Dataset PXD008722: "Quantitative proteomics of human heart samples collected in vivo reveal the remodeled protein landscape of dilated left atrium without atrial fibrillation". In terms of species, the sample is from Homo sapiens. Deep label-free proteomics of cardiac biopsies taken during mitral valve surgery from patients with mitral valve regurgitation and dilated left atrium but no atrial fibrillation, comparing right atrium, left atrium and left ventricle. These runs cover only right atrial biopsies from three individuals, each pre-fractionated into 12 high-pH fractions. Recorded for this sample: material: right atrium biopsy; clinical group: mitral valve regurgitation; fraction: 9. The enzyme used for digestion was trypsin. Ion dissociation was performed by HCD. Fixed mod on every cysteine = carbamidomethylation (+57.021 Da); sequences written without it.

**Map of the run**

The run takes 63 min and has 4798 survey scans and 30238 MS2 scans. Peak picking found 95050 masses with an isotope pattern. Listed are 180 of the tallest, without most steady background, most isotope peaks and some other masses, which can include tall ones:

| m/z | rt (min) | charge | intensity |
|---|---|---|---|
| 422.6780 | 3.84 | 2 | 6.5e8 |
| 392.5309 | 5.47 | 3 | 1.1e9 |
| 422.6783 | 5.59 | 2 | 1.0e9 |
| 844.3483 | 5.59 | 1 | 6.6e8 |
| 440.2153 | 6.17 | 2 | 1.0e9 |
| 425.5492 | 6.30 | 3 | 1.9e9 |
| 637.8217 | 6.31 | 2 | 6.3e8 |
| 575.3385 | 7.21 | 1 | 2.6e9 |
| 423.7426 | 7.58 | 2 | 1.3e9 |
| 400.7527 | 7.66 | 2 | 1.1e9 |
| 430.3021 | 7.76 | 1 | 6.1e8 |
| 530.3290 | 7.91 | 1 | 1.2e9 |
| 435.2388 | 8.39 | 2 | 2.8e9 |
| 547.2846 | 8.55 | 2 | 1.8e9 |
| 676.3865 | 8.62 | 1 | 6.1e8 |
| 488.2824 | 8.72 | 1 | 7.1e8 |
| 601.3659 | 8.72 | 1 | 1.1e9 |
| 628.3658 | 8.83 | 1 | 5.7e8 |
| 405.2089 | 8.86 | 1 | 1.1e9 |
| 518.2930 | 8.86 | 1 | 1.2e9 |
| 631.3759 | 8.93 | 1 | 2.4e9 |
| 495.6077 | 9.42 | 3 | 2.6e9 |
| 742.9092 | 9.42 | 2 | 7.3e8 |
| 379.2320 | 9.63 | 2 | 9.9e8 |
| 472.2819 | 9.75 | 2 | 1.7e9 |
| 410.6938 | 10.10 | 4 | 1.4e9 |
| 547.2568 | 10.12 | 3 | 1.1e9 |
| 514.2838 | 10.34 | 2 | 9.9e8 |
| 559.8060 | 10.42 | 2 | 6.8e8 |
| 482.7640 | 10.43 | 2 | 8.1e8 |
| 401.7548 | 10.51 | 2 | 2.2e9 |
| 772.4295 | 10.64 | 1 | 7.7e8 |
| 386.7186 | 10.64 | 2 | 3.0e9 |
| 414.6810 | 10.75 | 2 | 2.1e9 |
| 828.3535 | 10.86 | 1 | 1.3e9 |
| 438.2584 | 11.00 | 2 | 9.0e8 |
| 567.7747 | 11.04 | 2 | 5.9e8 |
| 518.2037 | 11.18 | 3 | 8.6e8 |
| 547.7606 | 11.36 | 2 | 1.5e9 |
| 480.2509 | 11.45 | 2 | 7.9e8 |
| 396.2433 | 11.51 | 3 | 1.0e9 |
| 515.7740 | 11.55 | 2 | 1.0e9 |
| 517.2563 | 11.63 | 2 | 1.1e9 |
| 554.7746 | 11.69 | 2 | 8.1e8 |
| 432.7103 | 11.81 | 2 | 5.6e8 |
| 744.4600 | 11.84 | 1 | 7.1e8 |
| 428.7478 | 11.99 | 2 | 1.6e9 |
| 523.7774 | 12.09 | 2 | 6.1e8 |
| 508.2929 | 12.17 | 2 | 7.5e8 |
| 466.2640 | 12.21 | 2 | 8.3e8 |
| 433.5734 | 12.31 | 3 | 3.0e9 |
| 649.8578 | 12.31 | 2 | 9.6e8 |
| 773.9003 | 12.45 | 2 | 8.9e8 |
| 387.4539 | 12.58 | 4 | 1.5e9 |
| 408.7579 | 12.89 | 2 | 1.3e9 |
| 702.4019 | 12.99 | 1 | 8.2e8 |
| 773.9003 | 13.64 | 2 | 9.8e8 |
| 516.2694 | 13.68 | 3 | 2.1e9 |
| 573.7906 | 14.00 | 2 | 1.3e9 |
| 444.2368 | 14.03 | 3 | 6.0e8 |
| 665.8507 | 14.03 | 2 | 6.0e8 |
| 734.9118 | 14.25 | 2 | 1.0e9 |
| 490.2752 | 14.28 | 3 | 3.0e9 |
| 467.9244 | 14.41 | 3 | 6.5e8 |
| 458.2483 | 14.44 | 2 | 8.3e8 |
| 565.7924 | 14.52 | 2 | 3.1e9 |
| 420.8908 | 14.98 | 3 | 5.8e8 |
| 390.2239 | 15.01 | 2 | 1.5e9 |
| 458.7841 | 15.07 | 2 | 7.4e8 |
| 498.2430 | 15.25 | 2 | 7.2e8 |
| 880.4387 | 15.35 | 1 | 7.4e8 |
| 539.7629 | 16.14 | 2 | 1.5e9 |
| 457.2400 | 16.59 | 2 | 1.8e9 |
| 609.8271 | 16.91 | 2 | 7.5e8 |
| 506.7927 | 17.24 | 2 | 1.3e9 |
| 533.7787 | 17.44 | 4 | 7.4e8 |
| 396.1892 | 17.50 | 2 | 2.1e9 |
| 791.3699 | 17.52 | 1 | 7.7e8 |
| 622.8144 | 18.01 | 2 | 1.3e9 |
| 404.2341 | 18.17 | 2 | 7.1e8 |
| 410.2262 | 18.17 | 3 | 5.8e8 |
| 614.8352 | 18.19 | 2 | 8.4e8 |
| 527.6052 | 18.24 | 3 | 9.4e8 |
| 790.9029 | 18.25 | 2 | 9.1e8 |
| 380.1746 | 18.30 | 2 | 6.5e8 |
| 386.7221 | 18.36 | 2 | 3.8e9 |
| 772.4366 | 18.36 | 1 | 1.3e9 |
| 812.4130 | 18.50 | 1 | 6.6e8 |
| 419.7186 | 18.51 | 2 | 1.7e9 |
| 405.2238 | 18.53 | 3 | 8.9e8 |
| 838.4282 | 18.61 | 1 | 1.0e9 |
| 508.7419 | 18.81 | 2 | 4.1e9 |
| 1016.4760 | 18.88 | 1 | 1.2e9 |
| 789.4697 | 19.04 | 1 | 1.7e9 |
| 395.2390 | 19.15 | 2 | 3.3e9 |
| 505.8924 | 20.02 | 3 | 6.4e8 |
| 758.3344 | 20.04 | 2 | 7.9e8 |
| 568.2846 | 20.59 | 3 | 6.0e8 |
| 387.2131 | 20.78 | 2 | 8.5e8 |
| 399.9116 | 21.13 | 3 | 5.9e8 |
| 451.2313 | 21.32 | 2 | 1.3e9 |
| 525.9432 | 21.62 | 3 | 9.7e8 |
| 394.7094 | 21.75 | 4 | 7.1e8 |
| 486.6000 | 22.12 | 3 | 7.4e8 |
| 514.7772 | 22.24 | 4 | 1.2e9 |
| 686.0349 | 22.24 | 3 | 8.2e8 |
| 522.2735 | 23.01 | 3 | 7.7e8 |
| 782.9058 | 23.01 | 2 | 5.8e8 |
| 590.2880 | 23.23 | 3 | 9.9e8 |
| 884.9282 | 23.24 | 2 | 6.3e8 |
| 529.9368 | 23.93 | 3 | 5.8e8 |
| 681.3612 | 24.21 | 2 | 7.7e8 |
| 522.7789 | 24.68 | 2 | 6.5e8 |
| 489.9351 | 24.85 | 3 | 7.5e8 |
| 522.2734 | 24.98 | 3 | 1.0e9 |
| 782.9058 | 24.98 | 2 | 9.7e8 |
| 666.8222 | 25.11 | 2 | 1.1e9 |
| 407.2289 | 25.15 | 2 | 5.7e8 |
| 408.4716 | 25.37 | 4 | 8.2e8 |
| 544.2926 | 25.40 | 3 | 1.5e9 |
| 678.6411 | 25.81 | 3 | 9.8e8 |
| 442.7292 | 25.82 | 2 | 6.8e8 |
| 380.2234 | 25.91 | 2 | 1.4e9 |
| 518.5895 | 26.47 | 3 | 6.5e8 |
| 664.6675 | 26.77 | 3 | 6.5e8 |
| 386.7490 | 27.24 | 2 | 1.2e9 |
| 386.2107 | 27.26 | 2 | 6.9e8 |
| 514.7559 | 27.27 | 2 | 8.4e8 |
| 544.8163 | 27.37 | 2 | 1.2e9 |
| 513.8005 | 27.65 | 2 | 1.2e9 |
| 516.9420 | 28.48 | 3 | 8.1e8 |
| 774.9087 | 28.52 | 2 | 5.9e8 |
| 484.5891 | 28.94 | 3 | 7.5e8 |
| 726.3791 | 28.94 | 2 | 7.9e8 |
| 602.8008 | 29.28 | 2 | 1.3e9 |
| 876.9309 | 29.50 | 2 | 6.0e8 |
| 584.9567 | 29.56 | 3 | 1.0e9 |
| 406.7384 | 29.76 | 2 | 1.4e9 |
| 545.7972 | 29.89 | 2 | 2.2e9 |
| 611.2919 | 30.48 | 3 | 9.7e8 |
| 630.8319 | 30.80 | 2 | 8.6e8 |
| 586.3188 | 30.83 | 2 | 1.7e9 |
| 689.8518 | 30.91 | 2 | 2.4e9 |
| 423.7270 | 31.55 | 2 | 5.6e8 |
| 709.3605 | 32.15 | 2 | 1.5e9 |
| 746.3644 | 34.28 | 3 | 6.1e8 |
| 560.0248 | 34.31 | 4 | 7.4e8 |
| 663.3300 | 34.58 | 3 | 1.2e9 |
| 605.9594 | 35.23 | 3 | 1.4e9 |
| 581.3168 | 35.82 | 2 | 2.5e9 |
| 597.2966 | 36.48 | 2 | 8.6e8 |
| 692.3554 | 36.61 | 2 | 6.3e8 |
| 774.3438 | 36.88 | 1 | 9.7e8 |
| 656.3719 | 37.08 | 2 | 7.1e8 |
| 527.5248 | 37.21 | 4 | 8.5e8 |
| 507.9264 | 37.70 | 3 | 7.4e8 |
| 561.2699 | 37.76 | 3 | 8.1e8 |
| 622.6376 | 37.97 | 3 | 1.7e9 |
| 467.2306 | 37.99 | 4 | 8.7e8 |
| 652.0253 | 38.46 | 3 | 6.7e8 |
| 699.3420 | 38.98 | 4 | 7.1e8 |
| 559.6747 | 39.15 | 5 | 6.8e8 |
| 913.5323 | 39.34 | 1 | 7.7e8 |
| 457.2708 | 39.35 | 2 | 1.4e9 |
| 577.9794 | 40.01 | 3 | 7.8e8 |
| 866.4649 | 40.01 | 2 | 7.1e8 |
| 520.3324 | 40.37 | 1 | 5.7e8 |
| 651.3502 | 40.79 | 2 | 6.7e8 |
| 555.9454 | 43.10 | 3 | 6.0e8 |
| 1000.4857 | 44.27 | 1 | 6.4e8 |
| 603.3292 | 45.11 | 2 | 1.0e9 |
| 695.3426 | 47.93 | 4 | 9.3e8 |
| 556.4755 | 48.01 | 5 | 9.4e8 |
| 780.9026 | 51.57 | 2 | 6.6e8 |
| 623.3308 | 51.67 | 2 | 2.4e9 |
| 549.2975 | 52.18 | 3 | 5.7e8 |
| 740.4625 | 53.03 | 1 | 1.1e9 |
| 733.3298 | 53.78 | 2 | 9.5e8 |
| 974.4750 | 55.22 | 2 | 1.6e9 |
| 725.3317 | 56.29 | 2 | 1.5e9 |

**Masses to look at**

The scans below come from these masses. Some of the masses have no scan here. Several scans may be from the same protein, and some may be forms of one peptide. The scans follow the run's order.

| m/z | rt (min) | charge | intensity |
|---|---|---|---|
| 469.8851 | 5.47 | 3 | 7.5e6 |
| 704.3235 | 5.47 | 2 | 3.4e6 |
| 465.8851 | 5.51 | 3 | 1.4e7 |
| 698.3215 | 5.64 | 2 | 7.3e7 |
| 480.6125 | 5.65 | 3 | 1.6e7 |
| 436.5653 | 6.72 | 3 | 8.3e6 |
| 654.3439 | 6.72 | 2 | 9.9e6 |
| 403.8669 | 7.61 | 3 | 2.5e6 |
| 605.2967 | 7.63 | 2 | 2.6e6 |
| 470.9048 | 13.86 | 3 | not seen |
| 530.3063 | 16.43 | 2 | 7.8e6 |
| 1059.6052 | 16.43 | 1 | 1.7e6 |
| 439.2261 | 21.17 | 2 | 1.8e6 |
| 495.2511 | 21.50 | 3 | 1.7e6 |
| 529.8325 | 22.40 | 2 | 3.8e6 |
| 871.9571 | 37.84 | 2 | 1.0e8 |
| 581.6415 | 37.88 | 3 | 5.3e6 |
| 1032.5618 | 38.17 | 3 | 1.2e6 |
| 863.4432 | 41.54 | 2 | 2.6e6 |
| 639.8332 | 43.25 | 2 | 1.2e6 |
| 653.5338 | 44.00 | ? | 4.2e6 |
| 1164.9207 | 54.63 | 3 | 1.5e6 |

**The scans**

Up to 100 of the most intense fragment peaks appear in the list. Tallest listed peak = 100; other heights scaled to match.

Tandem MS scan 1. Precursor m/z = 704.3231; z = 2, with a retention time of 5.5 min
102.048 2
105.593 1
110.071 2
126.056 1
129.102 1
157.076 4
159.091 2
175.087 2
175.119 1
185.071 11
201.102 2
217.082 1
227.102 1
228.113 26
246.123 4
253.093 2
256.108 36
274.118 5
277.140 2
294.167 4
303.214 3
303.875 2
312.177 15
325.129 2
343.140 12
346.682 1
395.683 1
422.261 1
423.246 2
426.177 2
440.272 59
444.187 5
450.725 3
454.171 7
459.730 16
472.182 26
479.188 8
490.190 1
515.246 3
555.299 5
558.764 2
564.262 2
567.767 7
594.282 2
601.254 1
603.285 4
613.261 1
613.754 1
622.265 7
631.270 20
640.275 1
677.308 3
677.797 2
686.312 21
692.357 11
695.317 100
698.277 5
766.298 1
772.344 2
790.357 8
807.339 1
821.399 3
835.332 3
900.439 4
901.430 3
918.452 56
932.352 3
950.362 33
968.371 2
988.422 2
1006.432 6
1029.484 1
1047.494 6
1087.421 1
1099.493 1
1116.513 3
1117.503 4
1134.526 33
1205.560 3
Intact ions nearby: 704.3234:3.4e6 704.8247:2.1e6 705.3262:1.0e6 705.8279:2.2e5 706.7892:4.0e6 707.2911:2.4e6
Marked peaks: 110.071 -> imm(H), 129.102 -> y1-H2O+, 159.091 -> imm(W), 175.087 -> a1+, 217.082 -> int(SE), 227.102 -> int(EP), 246.123 -> a2+, 253.093 -> int(HD), 256.108 -> b2-H2O+, 274.118 -> b2+, 294.167 -> int(HR), 303.214 -> y2+, 343.140 -> b3-H2O+, 346.682 -> y5++, 422.261 -> y3-H2O+, 423.246 -> y3-NH3+, 440.272 -> y3+, 450.725 -> y7-H2O++, 459.730 -> y7++, 472.182 -> b4-H2O+, 479.188 -> int(PEHD), 490.190 -> b4+, 515.246 -> y8-H2O++, 555.299 -> y4+, 558.764 -> y9-H2O++, 567.767 -> y9++, 594.282 -> y10-H2O++, 603.285 -> y10++, 622.265 -> b10-H2O++, 631.270 -> b10++, 692.357 -> y5+, 695.317 -> prec-H2O++, 698.277 -> b6-H2O+, 772.344 -> int(PEHDHR), 821.399 -> y6+, 835.332 -> b7-H2O+, 900.439 -> y7-H2O+, 901.430 -> y7-NH3+, 918.452 -> y7+, 950.362 -> b8-H2O+, 968.371 -> b8+, 1029.484 -> y8-H2O+, 1047.494 -> y8+, 1087.421 -> b9-H2O+, 1116.513 -> y9-H2O+, 1117.503 -> y9-NH3+, 1134.526 -> y9+, 1205.560 -> y10+
Interpretation: W[+15.9949]ASEPEHDHRK
Probability correct: 90%
Runners-up: none in contention

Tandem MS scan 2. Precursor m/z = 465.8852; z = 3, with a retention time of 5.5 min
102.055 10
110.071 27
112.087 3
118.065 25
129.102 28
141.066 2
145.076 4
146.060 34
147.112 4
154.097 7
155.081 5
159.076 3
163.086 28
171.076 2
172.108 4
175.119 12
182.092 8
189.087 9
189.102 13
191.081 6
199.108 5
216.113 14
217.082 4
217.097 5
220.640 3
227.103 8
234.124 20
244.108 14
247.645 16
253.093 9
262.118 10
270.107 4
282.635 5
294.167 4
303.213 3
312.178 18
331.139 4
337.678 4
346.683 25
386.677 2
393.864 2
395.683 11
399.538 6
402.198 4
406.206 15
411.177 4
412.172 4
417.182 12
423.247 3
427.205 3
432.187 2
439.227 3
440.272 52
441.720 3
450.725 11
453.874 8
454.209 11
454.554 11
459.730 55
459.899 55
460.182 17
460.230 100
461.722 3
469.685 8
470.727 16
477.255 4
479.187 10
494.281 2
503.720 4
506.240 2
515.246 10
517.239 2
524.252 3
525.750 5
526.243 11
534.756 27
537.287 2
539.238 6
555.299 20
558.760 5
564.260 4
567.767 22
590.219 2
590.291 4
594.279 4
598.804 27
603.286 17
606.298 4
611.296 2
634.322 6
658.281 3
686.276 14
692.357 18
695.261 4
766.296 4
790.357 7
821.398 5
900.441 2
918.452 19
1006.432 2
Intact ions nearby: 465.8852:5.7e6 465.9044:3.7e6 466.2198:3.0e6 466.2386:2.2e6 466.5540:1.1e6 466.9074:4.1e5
Against scan 1, this peptide measures about 12.00 Da lighter. Recurring here: that scan's y4+, y5+, y5++, y6+, y7+, y7++, y9++ and y10++. Moved by the same mass: scan 1's b2+ to 262.118.
Marked peaks: 102.055 -> imm(E), 110.071 -> imm(H), 112.087 -> imm(R-NH3), 129.102 -> y1-H2O+, 147.112 -> y1+, 163.086 -> a1+, 220.640 -> y3++, 234.124 -> a2+, 244.108 -> b2-H2O+, 262.118 -> b2+, 303.213 -> y2+, 331.139 -> b3-H2O+, 337.678 -> y5-H2O++, 346.683 -> y5++, 402.198 -> y6-H2O++, 412.172 -> b7-H2O++, 423.247 -> y3-NH3+, 440.272 -> y3+, 450.725 -> y7-H2O++, 459.730 -> y7++, 460.182 -> b4-H2O+, 469.685 -> b8-H2O++, 479.187 -> int(PEHD), 515.246 -> y8-H2O++, 524.252 -> y8++, 537.287 -> y4-H2O+, 555.299 -> y4+, 558.760 -> y9-H2O++, 567.767 -> y9++, 594.279 -> y10-H2O++, 603.286 -> y10++, 686.276 -> b6-H2O+, 692.357 -> y5+, 821.398 -> y6+, 900.441 -> y7-H2O+, 918.452 -> y7+
Interpretation: W[+3.9949]ASEPEHDHRK
Probability correct: 90%
Runners-up: none in contention

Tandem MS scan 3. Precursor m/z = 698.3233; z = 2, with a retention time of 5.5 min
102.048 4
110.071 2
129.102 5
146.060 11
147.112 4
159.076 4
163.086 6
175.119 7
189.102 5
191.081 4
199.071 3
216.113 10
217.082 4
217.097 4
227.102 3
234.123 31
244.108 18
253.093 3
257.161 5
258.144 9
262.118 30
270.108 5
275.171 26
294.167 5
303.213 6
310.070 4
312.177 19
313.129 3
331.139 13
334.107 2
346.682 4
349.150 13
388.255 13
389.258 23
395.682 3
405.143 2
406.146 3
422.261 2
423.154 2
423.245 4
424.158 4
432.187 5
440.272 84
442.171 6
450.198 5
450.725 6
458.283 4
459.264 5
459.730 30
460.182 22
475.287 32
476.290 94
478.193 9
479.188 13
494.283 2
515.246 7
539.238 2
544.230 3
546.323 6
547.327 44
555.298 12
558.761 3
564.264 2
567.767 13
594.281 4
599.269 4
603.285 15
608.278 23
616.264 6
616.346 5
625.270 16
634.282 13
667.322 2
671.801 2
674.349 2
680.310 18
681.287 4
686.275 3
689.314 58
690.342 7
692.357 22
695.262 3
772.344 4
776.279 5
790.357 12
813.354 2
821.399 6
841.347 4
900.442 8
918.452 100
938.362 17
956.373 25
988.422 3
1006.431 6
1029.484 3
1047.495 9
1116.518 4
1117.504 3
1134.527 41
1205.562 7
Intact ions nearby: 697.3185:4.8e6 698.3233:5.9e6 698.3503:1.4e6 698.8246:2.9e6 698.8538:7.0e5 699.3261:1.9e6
Same neutral mass as scan 2, at another charge and at about the same time. Shared peaks include scan 2's y4+, y5+, y5++, y6+, y7+, y7++, y9++ and y10++.
Marked peaks: 110.071 -> imm(H), 129.102 -> y1-H2O+, 147.112 -> y1+, 159.076 -> int(AS), 163.086 -> a1+, 199.071 -> int(SE-H2O), 217.082 -> int(SE), 227.102 -> int(EP), 234.123 -> a2+, 244.108 -> b2-H2O+, 253.093 -> int(HD), 262.118 -> b2+, 294.167 -> int(HR), 303.213 -> y2+, 331.139 -> b3-H2O+, 346.682 -> y5++, 349.150 -> b3+, 422.261 -> y3-H2O+, 423.245 -> y3-NH3+, 440.272 -> y3+, 450.198 -> a4+, 450.725 -> y7-H2O++, 459.730 -> y7++, 460.182 -> b4-H2O+, 478.193 -> b4+, 479.188 -> int(PEHD), 515.246 -> y8-H2O++, 555.298 -> y4+, 558.761 -> y9-H2O++, 567.767 -> y9++, 594.281 -> y10-H2O++, 603.285 -> y10++, 616.264 -> b10-H2O++, 625.270 -> b10++, 674.349 -> y5-H2O+, 686.275 -> b6-H2O+, 689.314 -> prec-H2O++, 692.357 -> y5+, 772.344 -> int(PEHDHR), 813.354 -> a7+, 821.399 -> y6+, 841.347 -> b7+, 900.442 -> y7-H2O+, 918.452 -> y7+, 938.362 -> b8-H2O+, 956.373 -> b8+, 1029.484 -> y8-H2O+, 1047.495 -> y8+, 1116.518 -> y9-H2O+, 1117.504 -> y9-NH3+, 1134.527 -> y9+, 1205.562 -> y10+
Interpretation: W[+3.9949]ASEPEHDHRK
Probability correct: 90%
Runners-up: none in contention

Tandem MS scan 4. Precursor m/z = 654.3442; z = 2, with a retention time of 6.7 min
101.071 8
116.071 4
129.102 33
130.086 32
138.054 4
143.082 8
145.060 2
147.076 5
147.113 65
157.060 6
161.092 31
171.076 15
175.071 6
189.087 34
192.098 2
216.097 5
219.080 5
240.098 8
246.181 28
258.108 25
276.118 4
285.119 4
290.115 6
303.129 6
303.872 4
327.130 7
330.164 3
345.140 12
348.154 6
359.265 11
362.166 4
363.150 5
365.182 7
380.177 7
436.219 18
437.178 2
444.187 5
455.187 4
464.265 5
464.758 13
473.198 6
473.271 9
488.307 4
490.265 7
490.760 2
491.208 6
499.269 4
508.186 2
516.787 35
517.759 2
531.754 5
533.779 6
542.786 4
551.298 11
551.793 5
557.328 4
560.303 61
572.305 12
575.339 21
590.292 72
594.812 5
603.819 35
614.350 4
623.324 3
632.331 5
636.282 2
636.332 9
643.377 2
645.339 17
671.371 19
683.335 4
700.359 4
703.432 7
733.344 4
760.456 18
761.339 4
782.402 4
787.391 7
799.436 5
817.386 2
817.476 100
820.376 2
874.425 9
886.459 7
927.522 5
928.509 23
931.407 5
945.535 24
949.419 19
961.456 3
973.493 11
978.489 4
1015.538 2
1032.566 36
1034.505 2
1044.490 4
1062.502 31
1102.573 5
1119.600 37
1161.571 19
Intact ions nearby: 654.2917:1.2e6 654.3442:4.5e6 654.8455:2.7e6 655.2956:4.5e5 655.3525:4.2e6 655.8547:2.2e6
Marked peaks: 101.071 -> imm(Q), 129.102 -> y1-H2O+, 130.086 -> y1-NH3+, 147.076 -> int(SS-CO), 147.113 -> y1+, 157.060 -> int(SS-H2O), 161.092 -> a2+, 171.076 -> b2-H2O+, 175.071 -> int(SS), 189.087 -> b2+, 216.097 -> int(SQ), 246.181 -> y2+, 258.108 -> b3-H2O+, 276.118 -> b3+, 285.119 -> int(SSQ-H2O), 303.129 -> int(SSQ), 330.164 -> int(SEL), 345.140 -> b4-H2O+, 359.265 -> y3+, 363.150 -> b4+, 464.265 -> y9-H2O++, 464.758 -> y9-NH3++, 473.198 -> b5-H2O+, 473.271 -> y9++, 488.307 -> y4+, 491.208 -> b5+, 516.787 -> y10++, 531.754 -> b11++, 551.298 -> y11-H2O++, 551.793 -> y11-NH3++, 557.328 -> y5-H2O+, 560.303 -> y11++, 575.339 -> y5+, 594.812 -> y12-H2O++, 603.819 -> y12++, 645.339 -> prec-H2O++, 703.432 -> y6+, 733.344 -> b8+, 760.456 -> y7+, 817.476 -> y8+, 820.376 -> b9+, 927.522 -> y9-H2O+, 928.509 -> y9-NH3+, 931.407 -> b10-H2O+, 945.535 -> y9+, 949.419 -> b10+, 1015.538 -> y10-NH3+, 1032.566 -> y10+, 1034.505 -> a11+, 1044.490 -> b11-H2O+, 1062.502 -> b11+, 1102.573 -> y11-NH3+, 1119.600 -> y11+, 1161.571 -> b12+
Interpretation: TSSSQGGKSELVK
Probability correct: 99%
Runners-up: none in contention

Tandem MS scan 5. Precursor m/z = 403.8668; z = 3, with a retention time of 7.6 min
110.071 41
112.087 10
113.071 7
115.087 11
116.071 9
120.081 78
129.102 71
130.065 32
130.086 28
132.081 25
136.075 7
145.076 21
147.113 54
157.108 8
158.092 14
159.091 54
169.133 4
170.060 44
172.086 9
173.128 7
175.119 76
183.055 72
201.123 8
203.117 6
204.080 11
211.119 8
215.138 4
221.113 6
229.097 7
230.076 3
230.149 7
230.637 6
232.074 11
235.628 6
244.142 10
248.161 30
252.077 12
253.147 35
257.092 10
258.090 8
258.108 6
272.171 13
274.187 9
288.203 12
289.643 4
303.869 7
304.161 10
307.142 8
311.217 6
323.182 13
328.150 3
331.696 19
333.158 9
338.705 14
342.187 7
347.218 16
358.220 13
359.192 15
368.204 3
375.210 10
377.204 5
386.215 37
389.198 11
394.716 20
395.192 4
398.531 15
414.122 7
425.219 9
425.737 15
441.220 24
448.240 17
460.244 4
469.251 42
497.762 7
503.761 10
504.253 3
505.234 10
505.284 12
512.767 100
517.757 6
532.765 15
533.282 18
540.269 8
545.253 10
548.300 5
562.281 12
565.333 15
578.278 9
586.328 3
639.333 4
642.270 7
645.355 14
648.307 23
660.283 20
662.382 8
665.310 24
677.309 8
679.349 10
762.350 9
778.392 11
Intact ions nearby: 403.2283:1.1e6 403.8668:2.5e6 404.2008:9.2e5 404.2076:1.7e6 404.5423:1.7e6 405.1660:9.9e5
Marked peaks: 112.087 -> imm(R-NH3), 116.071 -> y2-NH3++, 120.081 -> imm(F), 129.102 -> y1-H2O+, 130.086 -> y1-NH3+, 147.113 -> y1+, 211.119 -> b2-NH3+, 230.149 -> y2-H2O+, 248.161 -> y2+, 328.150 -> y9+++, 358.220 -> a4+, 359.192 -> y3-H2O+, 368.204 -> b4-H2O+, 377.204 -> y3+, 386.215 -> b4+, 448.240 -> y4+, 505.284 -> a5+, 533.282 -> b5+, 545.253 -> y5-NH3+, 562.281 -> y5+, 648.307 -> b6+, 660.283 -> y6-NH3+, 677.309 -> y6+, 762.350 -> b7+
Interpretation: ARGTFDNAETK
Probability correct: 99%
Runners-up: none in contention

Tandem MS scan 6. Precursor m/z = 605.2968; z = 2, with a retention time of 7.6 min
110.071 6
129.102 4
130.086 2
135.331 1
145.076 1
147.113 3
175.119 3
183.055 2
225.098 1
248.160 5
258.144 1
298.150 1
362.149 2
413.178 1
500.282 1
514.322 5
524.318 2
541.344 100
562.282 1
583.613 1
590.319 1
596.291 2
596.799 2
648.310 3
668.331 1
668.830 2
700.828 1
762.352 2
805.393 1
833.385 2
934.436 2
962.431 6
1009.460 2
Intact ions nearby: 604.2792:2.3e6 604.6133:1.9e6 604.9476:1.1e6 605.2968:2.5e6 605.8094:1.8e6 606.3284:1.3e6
The same neutral mass as scan 5, at another charge and at about the same time. The peaks in common include scan 5's b6+, b7+, y1+, y2+ and y5+.
Marked peaks: 129.102 -> y1-H2O+, 130.086 -> y1-NH3+, 147.113 -> y1+, 248.160 -> y2+, 562.282 -> y5+, 596.291 -> prec-H2O++, 648.310 -> b6+, 762.352 -> b7+, 805.393 -> a8+, 833.385 -> b8+, 934.436 -> a9+, 962.431 -> b9+
Interpretation: ARGTFDNAETK
Probability correct: 99%
Runners-up: none in contention

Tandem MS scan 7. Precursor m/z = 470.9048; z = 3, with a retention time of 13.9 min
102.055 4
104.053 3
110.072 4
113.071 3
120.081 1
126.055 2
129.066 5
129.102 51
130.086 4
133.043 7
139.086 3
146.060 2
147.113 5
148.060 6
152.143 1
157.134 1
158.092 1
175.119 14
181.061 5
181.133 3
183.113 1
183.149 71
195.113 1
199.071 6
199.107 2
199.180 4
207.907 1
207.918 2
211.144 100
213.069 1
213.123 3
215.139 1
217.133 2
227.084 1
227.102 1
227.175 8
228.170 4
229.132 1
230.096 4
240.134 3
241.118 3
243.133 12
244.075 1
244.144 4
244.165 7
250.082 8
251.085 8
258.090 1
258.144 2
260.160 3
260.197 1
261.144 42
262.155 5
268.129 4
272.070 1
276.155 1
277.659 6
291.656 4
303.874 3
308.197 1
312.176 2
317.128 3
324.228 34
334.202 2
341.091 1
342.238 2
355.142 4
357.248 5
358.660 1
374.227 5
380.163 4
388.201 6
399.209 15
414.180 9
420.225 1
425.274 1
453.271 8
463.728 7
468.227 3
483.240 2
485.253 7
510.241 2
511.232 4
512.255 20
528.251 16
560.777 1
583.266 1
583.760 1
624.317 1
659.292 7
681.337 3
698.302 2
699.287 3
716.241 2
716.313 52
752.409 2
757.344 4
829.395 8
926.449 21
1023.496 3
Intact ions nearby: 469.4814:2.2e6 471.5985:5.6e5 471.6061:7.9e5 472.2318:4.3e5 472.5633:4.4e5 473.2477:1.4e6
Marked peaks: 102.055 -> imm(E), 104.053 -> imm(M), 110.072 -> imm(H), 133.043 -> imm(C(cam)), 158.092 -> y1-NH3+, 175.119 -> y1+, 195.113 -> int(PP), 211.144 -> b2-NH3+, 228.170 -> b2+, 230.096 -> int(CP-CO), 243.133 -> b4++, 258.090 -> int(CP), 291.656 -> b5++, 308.197 -> int(PPI), 312.176 -> y2+, 355.142 -> int(CPP), 358.660 -> y6++, 388.201 -> b3+, 399.209 -> y3+, 463.728 -> y8++, 468.227 -> b4-NH3+, 483.240 -> int(KCPP), 485.253 -> b4+, 510.241 -> y4-H2O+, 512.255 -> y9++, 528.251 -> y4+, 583.266 -> y10-H2O++, 583.760 -> y10-NH3++, 659.292 -> y5+, 698.302 -> y6-H2O+, 699.287 -> y6-NH3+, 716.313 -> y6+, 752.409 -> b7+, 829.395 -> y7+, 926.449 -> y8+, 1023.496 -> y9+
Interpretation: VKCPPIGMESHR
Probability correct: 99%
Runners-up: none in contention

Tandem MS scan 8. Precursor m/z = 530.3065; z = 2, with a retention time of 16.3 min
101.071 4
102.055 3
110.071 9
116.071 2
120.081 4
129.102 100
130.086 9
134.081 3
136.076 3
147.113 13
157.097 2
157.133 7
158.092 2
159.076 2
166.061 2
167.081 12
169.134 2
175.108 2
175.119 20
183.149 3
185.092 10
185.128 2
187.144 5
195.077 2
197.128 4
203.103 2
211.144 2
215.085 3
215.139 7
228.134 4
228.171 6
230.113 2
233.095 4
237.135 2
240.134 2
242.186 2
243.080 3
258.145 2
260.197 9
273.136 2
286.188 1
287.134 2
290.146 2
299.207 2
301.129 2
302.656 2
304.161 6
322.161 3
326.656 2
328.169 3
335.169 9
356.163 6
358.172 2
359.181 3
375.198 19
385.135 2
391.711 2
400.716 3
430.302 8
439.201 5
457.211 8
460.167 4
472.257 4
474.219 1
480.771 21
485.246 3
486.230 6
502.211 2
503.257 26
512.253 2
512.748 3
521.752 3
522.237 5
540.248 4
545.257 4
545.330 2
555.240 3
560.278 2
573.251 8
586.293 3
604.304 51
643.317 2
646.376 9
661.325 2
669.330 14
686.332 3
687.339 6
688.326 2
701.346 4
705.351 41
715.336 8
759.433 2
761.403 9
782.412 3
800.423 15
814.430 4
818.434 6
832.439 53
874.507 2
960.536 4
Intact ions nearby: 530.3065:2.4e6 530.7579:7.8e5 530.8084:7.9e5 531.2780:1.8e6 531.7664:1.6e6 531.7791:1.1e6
Marked peaks: 129.102 -> y1-H2O+, 130.086 -> y1-NH3+, 147.113 -> y1+, 211.144 -> b2-NH3+, 228.171 -> b2+, 242.186 -> y2-H2O+, 258.145 -> b5++, 260.197 -> y2+, 299.207 -> b3+, 430.302 -> y4+, 472.257 -> y9-NH3++, 480.771 -> y9++, 545.330 -> y5+, 646.376 -> y6+, 761.403 -> y7+, 814.430 -> y8-H2O+, 832.439 -> y8+, 960.536 -> y9+
Interpretation: VKADTN[+0.9840]GIIK
Probability correct: 99%
Runners-up: none in contention

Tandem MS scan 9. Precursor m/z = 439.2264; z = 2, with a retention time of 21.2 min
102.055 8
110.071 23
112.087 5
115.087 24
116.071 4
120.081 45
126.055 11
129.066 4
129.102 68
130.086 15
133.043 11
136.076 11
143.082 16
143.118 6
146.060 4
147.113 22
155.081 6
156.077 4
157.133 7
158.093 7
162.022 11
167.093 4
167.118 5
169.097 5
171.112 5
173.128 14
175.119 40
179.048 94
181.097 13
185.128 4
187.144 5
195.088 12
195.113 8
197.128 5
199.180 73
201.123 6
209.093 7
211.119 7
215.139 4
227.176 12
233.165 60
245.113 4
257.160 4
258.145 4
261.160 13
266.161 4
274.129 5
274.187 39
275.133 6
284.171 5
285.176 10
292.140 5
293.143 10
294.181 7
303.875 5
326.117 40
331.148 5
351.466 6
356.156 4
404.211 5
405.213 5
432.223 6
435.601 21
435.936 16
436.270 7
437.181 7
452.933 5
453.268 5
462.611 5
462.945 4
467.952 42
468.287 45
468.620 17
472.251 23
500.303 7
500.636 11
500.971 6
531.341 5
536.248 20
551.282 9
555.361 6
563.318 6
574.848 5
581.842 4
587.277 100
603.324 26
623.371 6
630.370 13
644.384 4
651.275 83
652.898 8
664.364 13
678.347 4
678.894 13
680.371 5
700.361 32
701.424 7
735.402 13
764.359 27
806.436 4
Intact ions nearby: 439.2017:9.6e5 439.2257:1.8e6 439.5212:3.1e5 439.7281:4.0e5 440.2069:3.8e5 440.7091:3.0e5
Marked peaks: 112.087 -> imm(R-NH3), 158.093 -> y1-NH3+, 175.119 -> y1+, 199.180 -> a2+, 227.176 -> b2+, 437.181 -> y3+, 472.251 -> y4-CH4SO+, 536.248 -> y4+, 587.277 -> y5-CH4SO+, 651.275 -> y5+, 700.361 -> y6-CH4SO+, 764.359 -> y6+
Interpretation: LLDVM[+15.9949]DR
Probability correct: 95%
Runners-up: none in contention

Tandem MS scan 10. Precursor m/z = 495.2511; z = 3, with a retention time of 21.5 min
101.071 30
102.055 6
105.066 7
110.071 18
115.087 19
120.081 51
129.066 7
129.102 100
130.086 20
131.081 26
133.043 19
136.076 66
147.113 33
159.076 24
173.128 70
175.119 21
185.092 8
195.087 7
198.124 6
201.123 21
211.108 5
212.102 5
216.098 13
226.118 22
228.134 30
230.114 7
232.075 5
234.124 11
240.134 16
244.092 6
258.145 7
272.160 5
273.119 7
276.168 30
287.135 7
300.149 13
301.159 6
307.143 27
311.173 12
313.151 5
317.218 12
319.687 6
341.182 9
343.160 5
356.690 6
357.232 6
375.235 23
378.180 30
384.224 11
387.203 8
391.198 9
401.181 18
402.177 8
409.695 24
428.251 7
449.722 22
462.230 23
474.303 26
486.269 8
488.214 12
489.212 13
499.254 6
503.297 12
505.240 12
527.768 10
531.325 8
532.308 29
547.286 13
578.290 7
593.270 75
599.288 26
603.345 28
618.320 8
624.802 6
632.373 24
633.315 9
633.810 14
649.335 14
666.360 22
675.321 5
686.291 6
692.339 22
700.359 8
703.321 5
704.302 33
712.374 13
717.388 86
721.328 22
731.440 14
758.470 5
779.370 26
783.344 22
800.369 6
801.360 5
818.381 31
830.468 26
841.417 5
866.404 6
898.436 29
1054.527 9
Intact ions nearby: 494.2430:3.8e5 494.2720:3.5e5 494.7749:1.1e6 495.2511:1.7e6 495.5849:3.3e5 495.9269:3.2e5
Marked peaks: 101.071 -> imm(Q), 120.081 -> imm(F), 129.102 -> y1-H2O+, 130.086 -> y1-NH3+, 133.043 -> imm(C(cam)), 136.076 -> imm(Y), 147.113 -> y1+, 276.168 -> b2+, 287.135 -> int(SQA), 307.143 -> y2+, 313.151 -> int(PQS), 357.232 -> b3-H2O+, 375.235 -> b3+, 378.180 -> y3+, 391.198 -> int(VQY), 401.181 -> y7-NH3++, 409.695 -> y7++, 486.269 -> b4-NH3+, 489.212 -> y4-NH3+, 503.297 -> b4+, 593.270 -> y5+, 649.335 -> b5-NH3+, 666.360 -> b5+, 703.321 -> y6-H2O+, 704.302 -> y6-NH3+, 721.328 -> y6+, 800.369 -> y7-H2O+, 801.360 -> y7-NH3+, 818.381 -> y7+
Interpretation: FKVQYPQSQACK
Probability correct: 99%
Runners-up: none in contention
Probable second peptide in the scan: SAINEVVTR (2+, m/z 494.77): 159.076 -> b2+, 175.119 -> y1+, 272.160 -> b3+, 474.303 -> y4+, 603.345 -> y5+, 717.388 -> y6+, 830.468 -> y7+

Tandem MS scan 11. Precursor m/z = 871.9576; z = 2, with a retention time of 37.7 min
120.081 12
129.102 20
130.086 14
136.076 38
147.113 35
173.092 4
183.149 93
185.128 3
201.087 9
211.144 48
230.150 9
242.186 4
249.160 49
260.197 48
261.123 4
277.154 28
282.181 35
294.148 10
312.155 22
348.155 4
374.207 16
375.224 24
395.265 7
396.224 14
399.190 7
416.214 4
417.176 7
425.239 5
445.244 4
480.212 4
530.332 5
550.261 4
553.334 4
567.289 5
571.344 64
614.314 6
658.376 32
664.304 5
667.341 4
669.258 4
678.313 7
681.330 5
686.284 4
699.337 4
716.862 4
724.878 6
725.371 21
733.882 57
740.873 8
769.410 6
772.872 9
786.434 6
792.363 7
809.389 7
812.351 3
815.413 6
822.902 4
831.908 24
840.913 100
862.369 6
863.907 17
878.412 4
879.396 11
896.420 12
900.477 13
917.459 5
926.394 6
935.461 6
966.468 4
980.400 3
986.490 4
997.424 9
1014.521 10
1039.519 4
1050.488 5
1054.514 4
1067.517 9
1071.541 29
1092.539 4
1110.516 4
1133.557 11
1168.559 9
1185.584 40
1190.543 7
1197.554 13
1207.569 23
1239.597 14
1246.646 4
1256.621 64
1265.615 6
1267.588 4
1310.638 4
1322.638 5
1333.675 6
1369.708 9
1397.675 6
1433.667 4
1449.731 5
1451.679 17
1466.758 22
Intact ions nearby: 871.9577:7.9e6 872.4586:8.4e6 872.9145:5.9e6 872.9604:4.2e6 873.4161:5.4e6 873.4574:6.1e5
Marked peaks: 129.102 -> y1-H2O+, 130.086 -> y1-NH3+, 136.076 -> imm(Y), 147.113 -> y1+, 183.149 -> int(PI-CO), 185.128 -> int(IA), 211.144 -> int(PI), 242.186 -> y2-H2O+, 249.160 -> a2+, 260.197 -> y2+, 261.123 -> int(YP), 277.154 -> b2+, 282.181 -> int(PIA), 312.155 -> int(PVD), 374.207 -> b3+, 375.224 -> y3+, 396.224 -> int(PIAN), 399.190 -> int(SPVD), 425.239 -> int(PVDI), 445.244 -> int(YPIA), 553.334 -> y5-H2O+, 567.289 -> int(PIANGN), 571.344 -> y5+, 658.376 -> y6+, 724.878 -> y14-H2O++, 725.371 -> y14-NH3++, 733.882 -> y14++, 769.410 -> y7-NH3+, 786.434 -> y7+, 815.413 -> y15++, 900.477 -> y8+, 1014.521 -> y9+, 1054.514 -> y10-NH3+, 1067.517 -> b10-H2O+, 1071.541 -> y10+, 1168.559 -> y11-NH3+, 1185.584 -> y11+, 1239.597 -> y12-NH3+, 1256.621 -> y12+, 1369.708 -> y13+, 1449.731 -> y14-NH3+, 1466.758 -> y14+
Interpretation: LYPIANGNNQSPVDIK
Probability correct: 99%
Runners-up: none in contention

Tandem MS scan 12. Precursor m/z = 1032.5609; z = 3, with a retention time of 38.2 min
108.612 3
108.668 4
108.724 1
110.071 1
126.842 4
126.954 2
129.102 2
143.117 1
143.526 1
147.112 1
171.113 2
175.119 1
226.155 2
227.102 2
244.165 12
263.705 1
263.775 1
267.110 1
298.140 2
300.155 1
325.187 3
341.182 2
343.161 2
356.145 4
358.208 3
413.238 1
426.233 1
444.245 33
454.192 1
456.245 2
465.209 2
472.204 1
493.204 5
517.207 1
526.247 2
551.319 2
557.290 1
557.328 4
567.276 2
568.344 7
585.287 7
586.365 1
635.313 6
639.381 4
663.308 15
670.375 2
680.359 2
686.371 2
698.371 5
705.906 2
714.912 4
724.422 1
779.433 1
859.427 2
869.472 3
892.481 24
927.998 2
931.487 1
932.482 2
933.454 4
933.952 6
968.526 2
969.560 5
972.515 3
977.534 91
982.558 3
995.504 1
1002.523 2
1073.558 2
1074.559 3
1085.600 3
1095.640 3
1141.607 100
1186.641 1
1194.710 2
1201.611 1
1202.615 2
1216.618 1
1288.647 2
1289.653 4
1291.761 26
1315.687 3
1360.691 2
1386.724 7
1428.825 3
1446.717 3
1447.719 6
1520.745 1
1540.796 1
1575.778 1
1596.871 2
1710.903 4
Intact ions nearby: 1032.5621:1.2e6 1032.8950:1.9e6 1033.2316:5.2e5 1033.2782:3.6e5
Marked peaks: no ion series assigned
Interpretation: not identified

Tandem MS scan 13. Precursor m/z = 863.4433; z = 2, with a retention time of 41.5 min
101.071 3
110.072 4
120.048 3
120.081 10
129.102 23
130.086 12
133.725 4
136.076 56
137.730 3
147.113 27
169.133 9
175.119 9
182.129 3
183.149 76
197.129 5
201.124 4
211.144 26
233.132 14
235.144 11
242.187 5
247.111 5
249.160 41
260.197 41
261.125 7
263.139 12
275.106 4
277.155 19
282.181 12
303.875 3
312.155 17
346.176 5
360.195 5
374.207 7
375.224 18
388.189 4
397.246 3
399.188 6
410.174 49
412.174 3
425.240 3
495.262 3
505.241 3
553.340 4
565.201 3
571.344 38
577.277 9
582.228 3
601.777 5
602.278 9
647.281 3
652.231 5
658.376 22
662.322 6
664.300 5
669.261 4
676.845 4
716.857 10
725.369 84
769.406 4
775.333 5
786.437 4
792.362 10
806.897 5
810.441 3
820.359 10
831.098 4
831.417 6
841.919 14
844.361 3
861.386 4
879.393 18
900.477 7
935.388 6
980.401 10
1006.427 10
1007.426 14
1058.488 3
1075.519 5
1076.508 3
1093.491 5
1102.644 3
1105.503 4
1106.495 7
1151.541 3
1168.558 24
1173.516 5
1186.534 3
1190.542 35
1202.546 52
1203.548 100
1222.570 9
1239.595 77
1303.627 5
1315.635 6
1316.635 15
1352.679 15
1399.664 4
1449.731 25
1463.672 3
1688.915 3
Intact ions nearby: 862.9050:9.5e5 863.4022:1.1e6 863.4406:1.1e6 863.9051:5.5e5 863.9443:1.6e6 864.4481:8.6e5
Marked peaks: 101.071 -> imm(Q), 129.102 -> y1-H2O+, 130.086 -> y1-NH3+, 136.076 -> imm(Y), 147.113 -> y1+, 169.133 -> int(PV-CO), 183.149 -> int(PI-CO), 197.129 -> int(PV), 211.144 -> int(PI), 242.187 -> y2-H2O+, 249.160 -> a2+, 260.197 -> y2+, 261.125 -> int(YP), 277.155 -> b2+, 282.181 -> int(PIA), 312.155 -> int(PVD), 374.207 -> b3+, 375.224 -> y3+, 399.188 -> int(SPVD), 425.240 -> int(PVDI), 553.340 -> y5-H2O+, 571.344 -> y5+, 658.376 -> y6+, 676.845 -> y13++, 716.857 -> y14-NH3++, 725.369 -> y14++, 769.406 -> y7-NH3+, 786.437 -> y7+, 806.897 -> y15++, 900.477 -> y8+, 1151.541 -> y11-NH3+, 1168.558 -> y11+, 1222.570 -> y12-NH3+, 1239.595 -> y12+, 1352.679 -> y13+, 1449.731 -> y14+
Interpretation: LYPIANGN[-17.0265]NQSPVDIK
Probability correct: 35%
Runners-up: LYPIAN[-17.0265]GNNQSPVDIK, probability 35%

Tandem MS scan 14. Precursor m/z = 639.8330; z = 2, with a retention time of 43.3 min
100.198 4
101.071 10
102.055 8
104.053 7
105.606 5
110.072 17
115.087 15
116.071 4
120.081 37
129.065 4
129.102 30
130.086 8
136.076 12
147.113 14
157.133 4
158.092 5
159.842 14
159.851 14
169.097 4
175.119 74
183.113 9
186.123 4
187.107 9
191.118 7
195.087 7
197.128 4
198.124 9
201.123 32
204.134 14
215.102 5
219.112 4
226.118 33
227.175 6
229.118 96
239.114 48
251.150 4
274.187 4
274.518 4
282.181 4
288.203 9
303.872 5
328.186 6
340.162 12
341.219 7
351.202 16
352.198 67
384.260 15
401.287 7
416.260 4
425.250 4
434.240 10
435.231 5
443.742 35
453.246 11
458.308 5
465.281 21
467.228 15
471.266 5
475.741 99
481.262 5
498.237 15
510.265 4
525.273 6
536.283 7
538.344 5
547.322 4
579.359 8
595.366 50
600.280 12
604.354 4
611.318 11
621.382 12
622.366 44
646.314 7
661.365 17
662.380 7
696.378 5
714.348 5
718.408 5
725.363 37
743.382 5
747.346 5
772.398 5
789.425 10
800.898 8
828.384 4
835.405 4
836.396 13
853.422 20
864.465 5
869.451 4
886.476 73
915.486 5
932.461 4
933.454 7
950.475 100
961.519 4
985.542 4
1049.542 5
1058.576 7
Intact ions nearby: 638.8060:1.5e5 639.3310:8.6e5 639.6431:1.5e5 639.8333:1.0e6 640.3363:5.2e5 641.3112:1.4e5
Marked peaks: no ion series assigned
Interpretation: unassigned

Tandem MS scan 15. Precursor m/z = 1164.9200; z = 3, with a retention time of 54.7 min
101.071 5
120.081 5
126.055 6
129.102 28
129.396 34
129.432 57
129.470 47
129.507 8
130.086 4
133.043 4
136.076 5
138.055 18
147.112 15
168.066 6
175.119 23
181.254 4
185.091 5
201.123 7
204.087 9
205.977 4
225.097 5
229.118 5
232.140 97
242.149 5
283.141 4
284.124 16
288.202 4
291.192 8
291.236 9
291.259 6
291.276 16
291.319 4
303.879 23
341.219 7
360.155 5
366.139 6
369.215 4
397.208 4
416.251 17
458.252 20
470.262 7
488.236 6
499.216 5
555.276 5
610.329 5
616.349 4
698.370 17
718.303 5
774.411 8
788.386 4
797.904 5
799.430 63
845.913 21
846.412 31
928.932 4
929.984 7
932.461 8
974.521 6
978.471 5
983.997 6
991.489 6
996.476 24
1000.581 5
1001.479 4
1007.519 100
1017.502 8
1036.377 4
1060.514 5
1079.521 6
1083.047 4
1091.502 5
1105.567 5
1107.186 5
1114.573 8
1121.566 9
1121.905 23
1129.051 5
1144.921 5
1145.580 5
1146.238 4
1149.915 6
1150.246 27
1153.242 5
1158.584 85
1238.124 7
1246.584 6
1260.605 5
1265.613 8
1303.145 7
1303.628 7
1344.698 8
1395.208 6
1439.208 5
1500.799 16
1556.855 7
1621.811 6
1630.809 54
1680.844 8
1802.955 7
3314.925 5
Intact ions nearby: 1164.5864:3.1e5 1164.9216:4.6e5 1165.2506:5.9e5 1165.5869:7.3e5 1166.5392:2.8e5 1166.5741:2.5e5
Marked peaks: 101.071 -> imm(Q), 120.081 -> imm(F), 175.119 -> y1+, 232.140 -> y2+, 242.149 -> int(AGL), 341.219 -> int(AGLV), 616.349 -> y6+, 774.411 -> y8+, 845.913 -> b14++, 846.412 -> b14++ isotope, 996.476 -> b17++, 1000.581 -> y10+, 1017.502 -> b8+, 1105.567 -> y22-NH3++, 1121.566 -> y31+++, 1121.905 -> y31+++ isotope, 1158.584 -> prec-H2O+++, 1238.124 -> y24++, 1246.584 -> b22++, 1265.613 -> b10+, 1303.145 -> b23++, 1344.698 -> y13+, 1500.799 -> y15+, 1621.811 -> b30-H2O++, 1630.809 -> b30++
Interpretation: ELNDIRFEFTPGRDTAEGVSQELISAGLVDGR selected as M+1
Probability correct: 90%
Runners-up: none in contention

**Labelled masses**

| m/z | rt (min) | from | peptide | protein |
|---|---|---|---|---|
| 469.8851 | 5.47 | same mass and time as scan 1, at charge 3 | W[+15.9949]ASEPEHDHRK | CYC1 |
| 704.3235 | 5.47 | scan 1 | W[+15.9949]ASEPEHDHRK | CYC1 |
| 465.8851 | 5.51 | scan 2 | W[+3.9949]ASEPEHDHRK | CYC1 |
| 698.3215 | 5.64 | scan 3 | W[+3.9949]ASEPEHDHRK | CYC1 |
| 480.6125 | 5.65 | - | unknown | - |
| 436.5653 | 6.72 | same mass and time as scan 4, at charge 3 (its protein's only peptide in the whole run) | TSSSQGGKSELVK | SDHAF4 (rests on one peptide) |
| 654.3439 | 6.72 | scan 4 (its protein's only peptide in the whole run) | TSSSQGGKSELVK | SDHAF4 (rests on one peptide) |
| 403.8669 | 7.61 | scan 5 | ARGTFDNAETK | DYNC1H1 |
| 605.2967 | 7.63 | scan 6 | ARGTFDNAETK | DYNC1H1 |
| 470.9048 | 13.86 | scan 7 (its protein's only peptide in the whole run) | VKCPPIGMESHR | AEBP1 (rests on one peptide) |
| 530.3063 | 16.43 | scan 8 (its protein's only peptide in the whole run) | VKADTN[+0.9840]GIIK | DDX19A (rests on one peptide) |
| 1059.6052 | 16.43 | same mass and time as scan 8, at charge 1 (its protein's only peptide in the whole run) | VKADTN[+0.9840]GIIK | DDX19A (rests on one peptide) |
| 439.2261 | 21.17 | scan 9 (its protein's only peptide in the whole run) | LLDVM[+15.9949]DR | IRF6 (rests on one peptide) |
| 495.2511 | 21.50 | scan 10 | FKVQYPQSQACK | DYNC1H1 |
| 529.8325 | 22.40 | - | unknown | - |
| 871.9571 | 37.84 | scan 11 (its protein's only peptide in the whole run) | LYPIANGNNQSPVDIK | CA1 (rests on one peptide) |
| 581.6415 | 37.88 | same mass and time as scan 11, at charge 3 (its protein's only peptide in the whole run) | LYPIANGNNQSPVDIK | CA1 (rests on one peptide) |
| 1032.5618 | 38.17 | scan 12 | unknown | - |
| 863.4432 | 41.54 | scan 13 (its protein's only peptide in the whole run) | LYPIANGN[-17.0265]NQSPVDIK (only a guess) | CA1, if the peptide is right (rests on one peptide) |
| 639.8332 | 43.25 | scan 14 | unknown | - |
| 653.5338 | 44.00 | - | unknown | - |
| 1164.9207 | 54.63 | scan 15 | ELNDIRFEFTPGRDTAEGVSQELISAGLVDGR selected as M+1 | OXSR1 |

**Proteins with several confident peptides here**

- Scans 5, 6 and 10: 2 peptides of Cytoplasmic dynein 1 heavy chain 1 (DYNC1H1, Q14204). These scans cover residues 623-634 and 1089-1099 of its 4646 residues.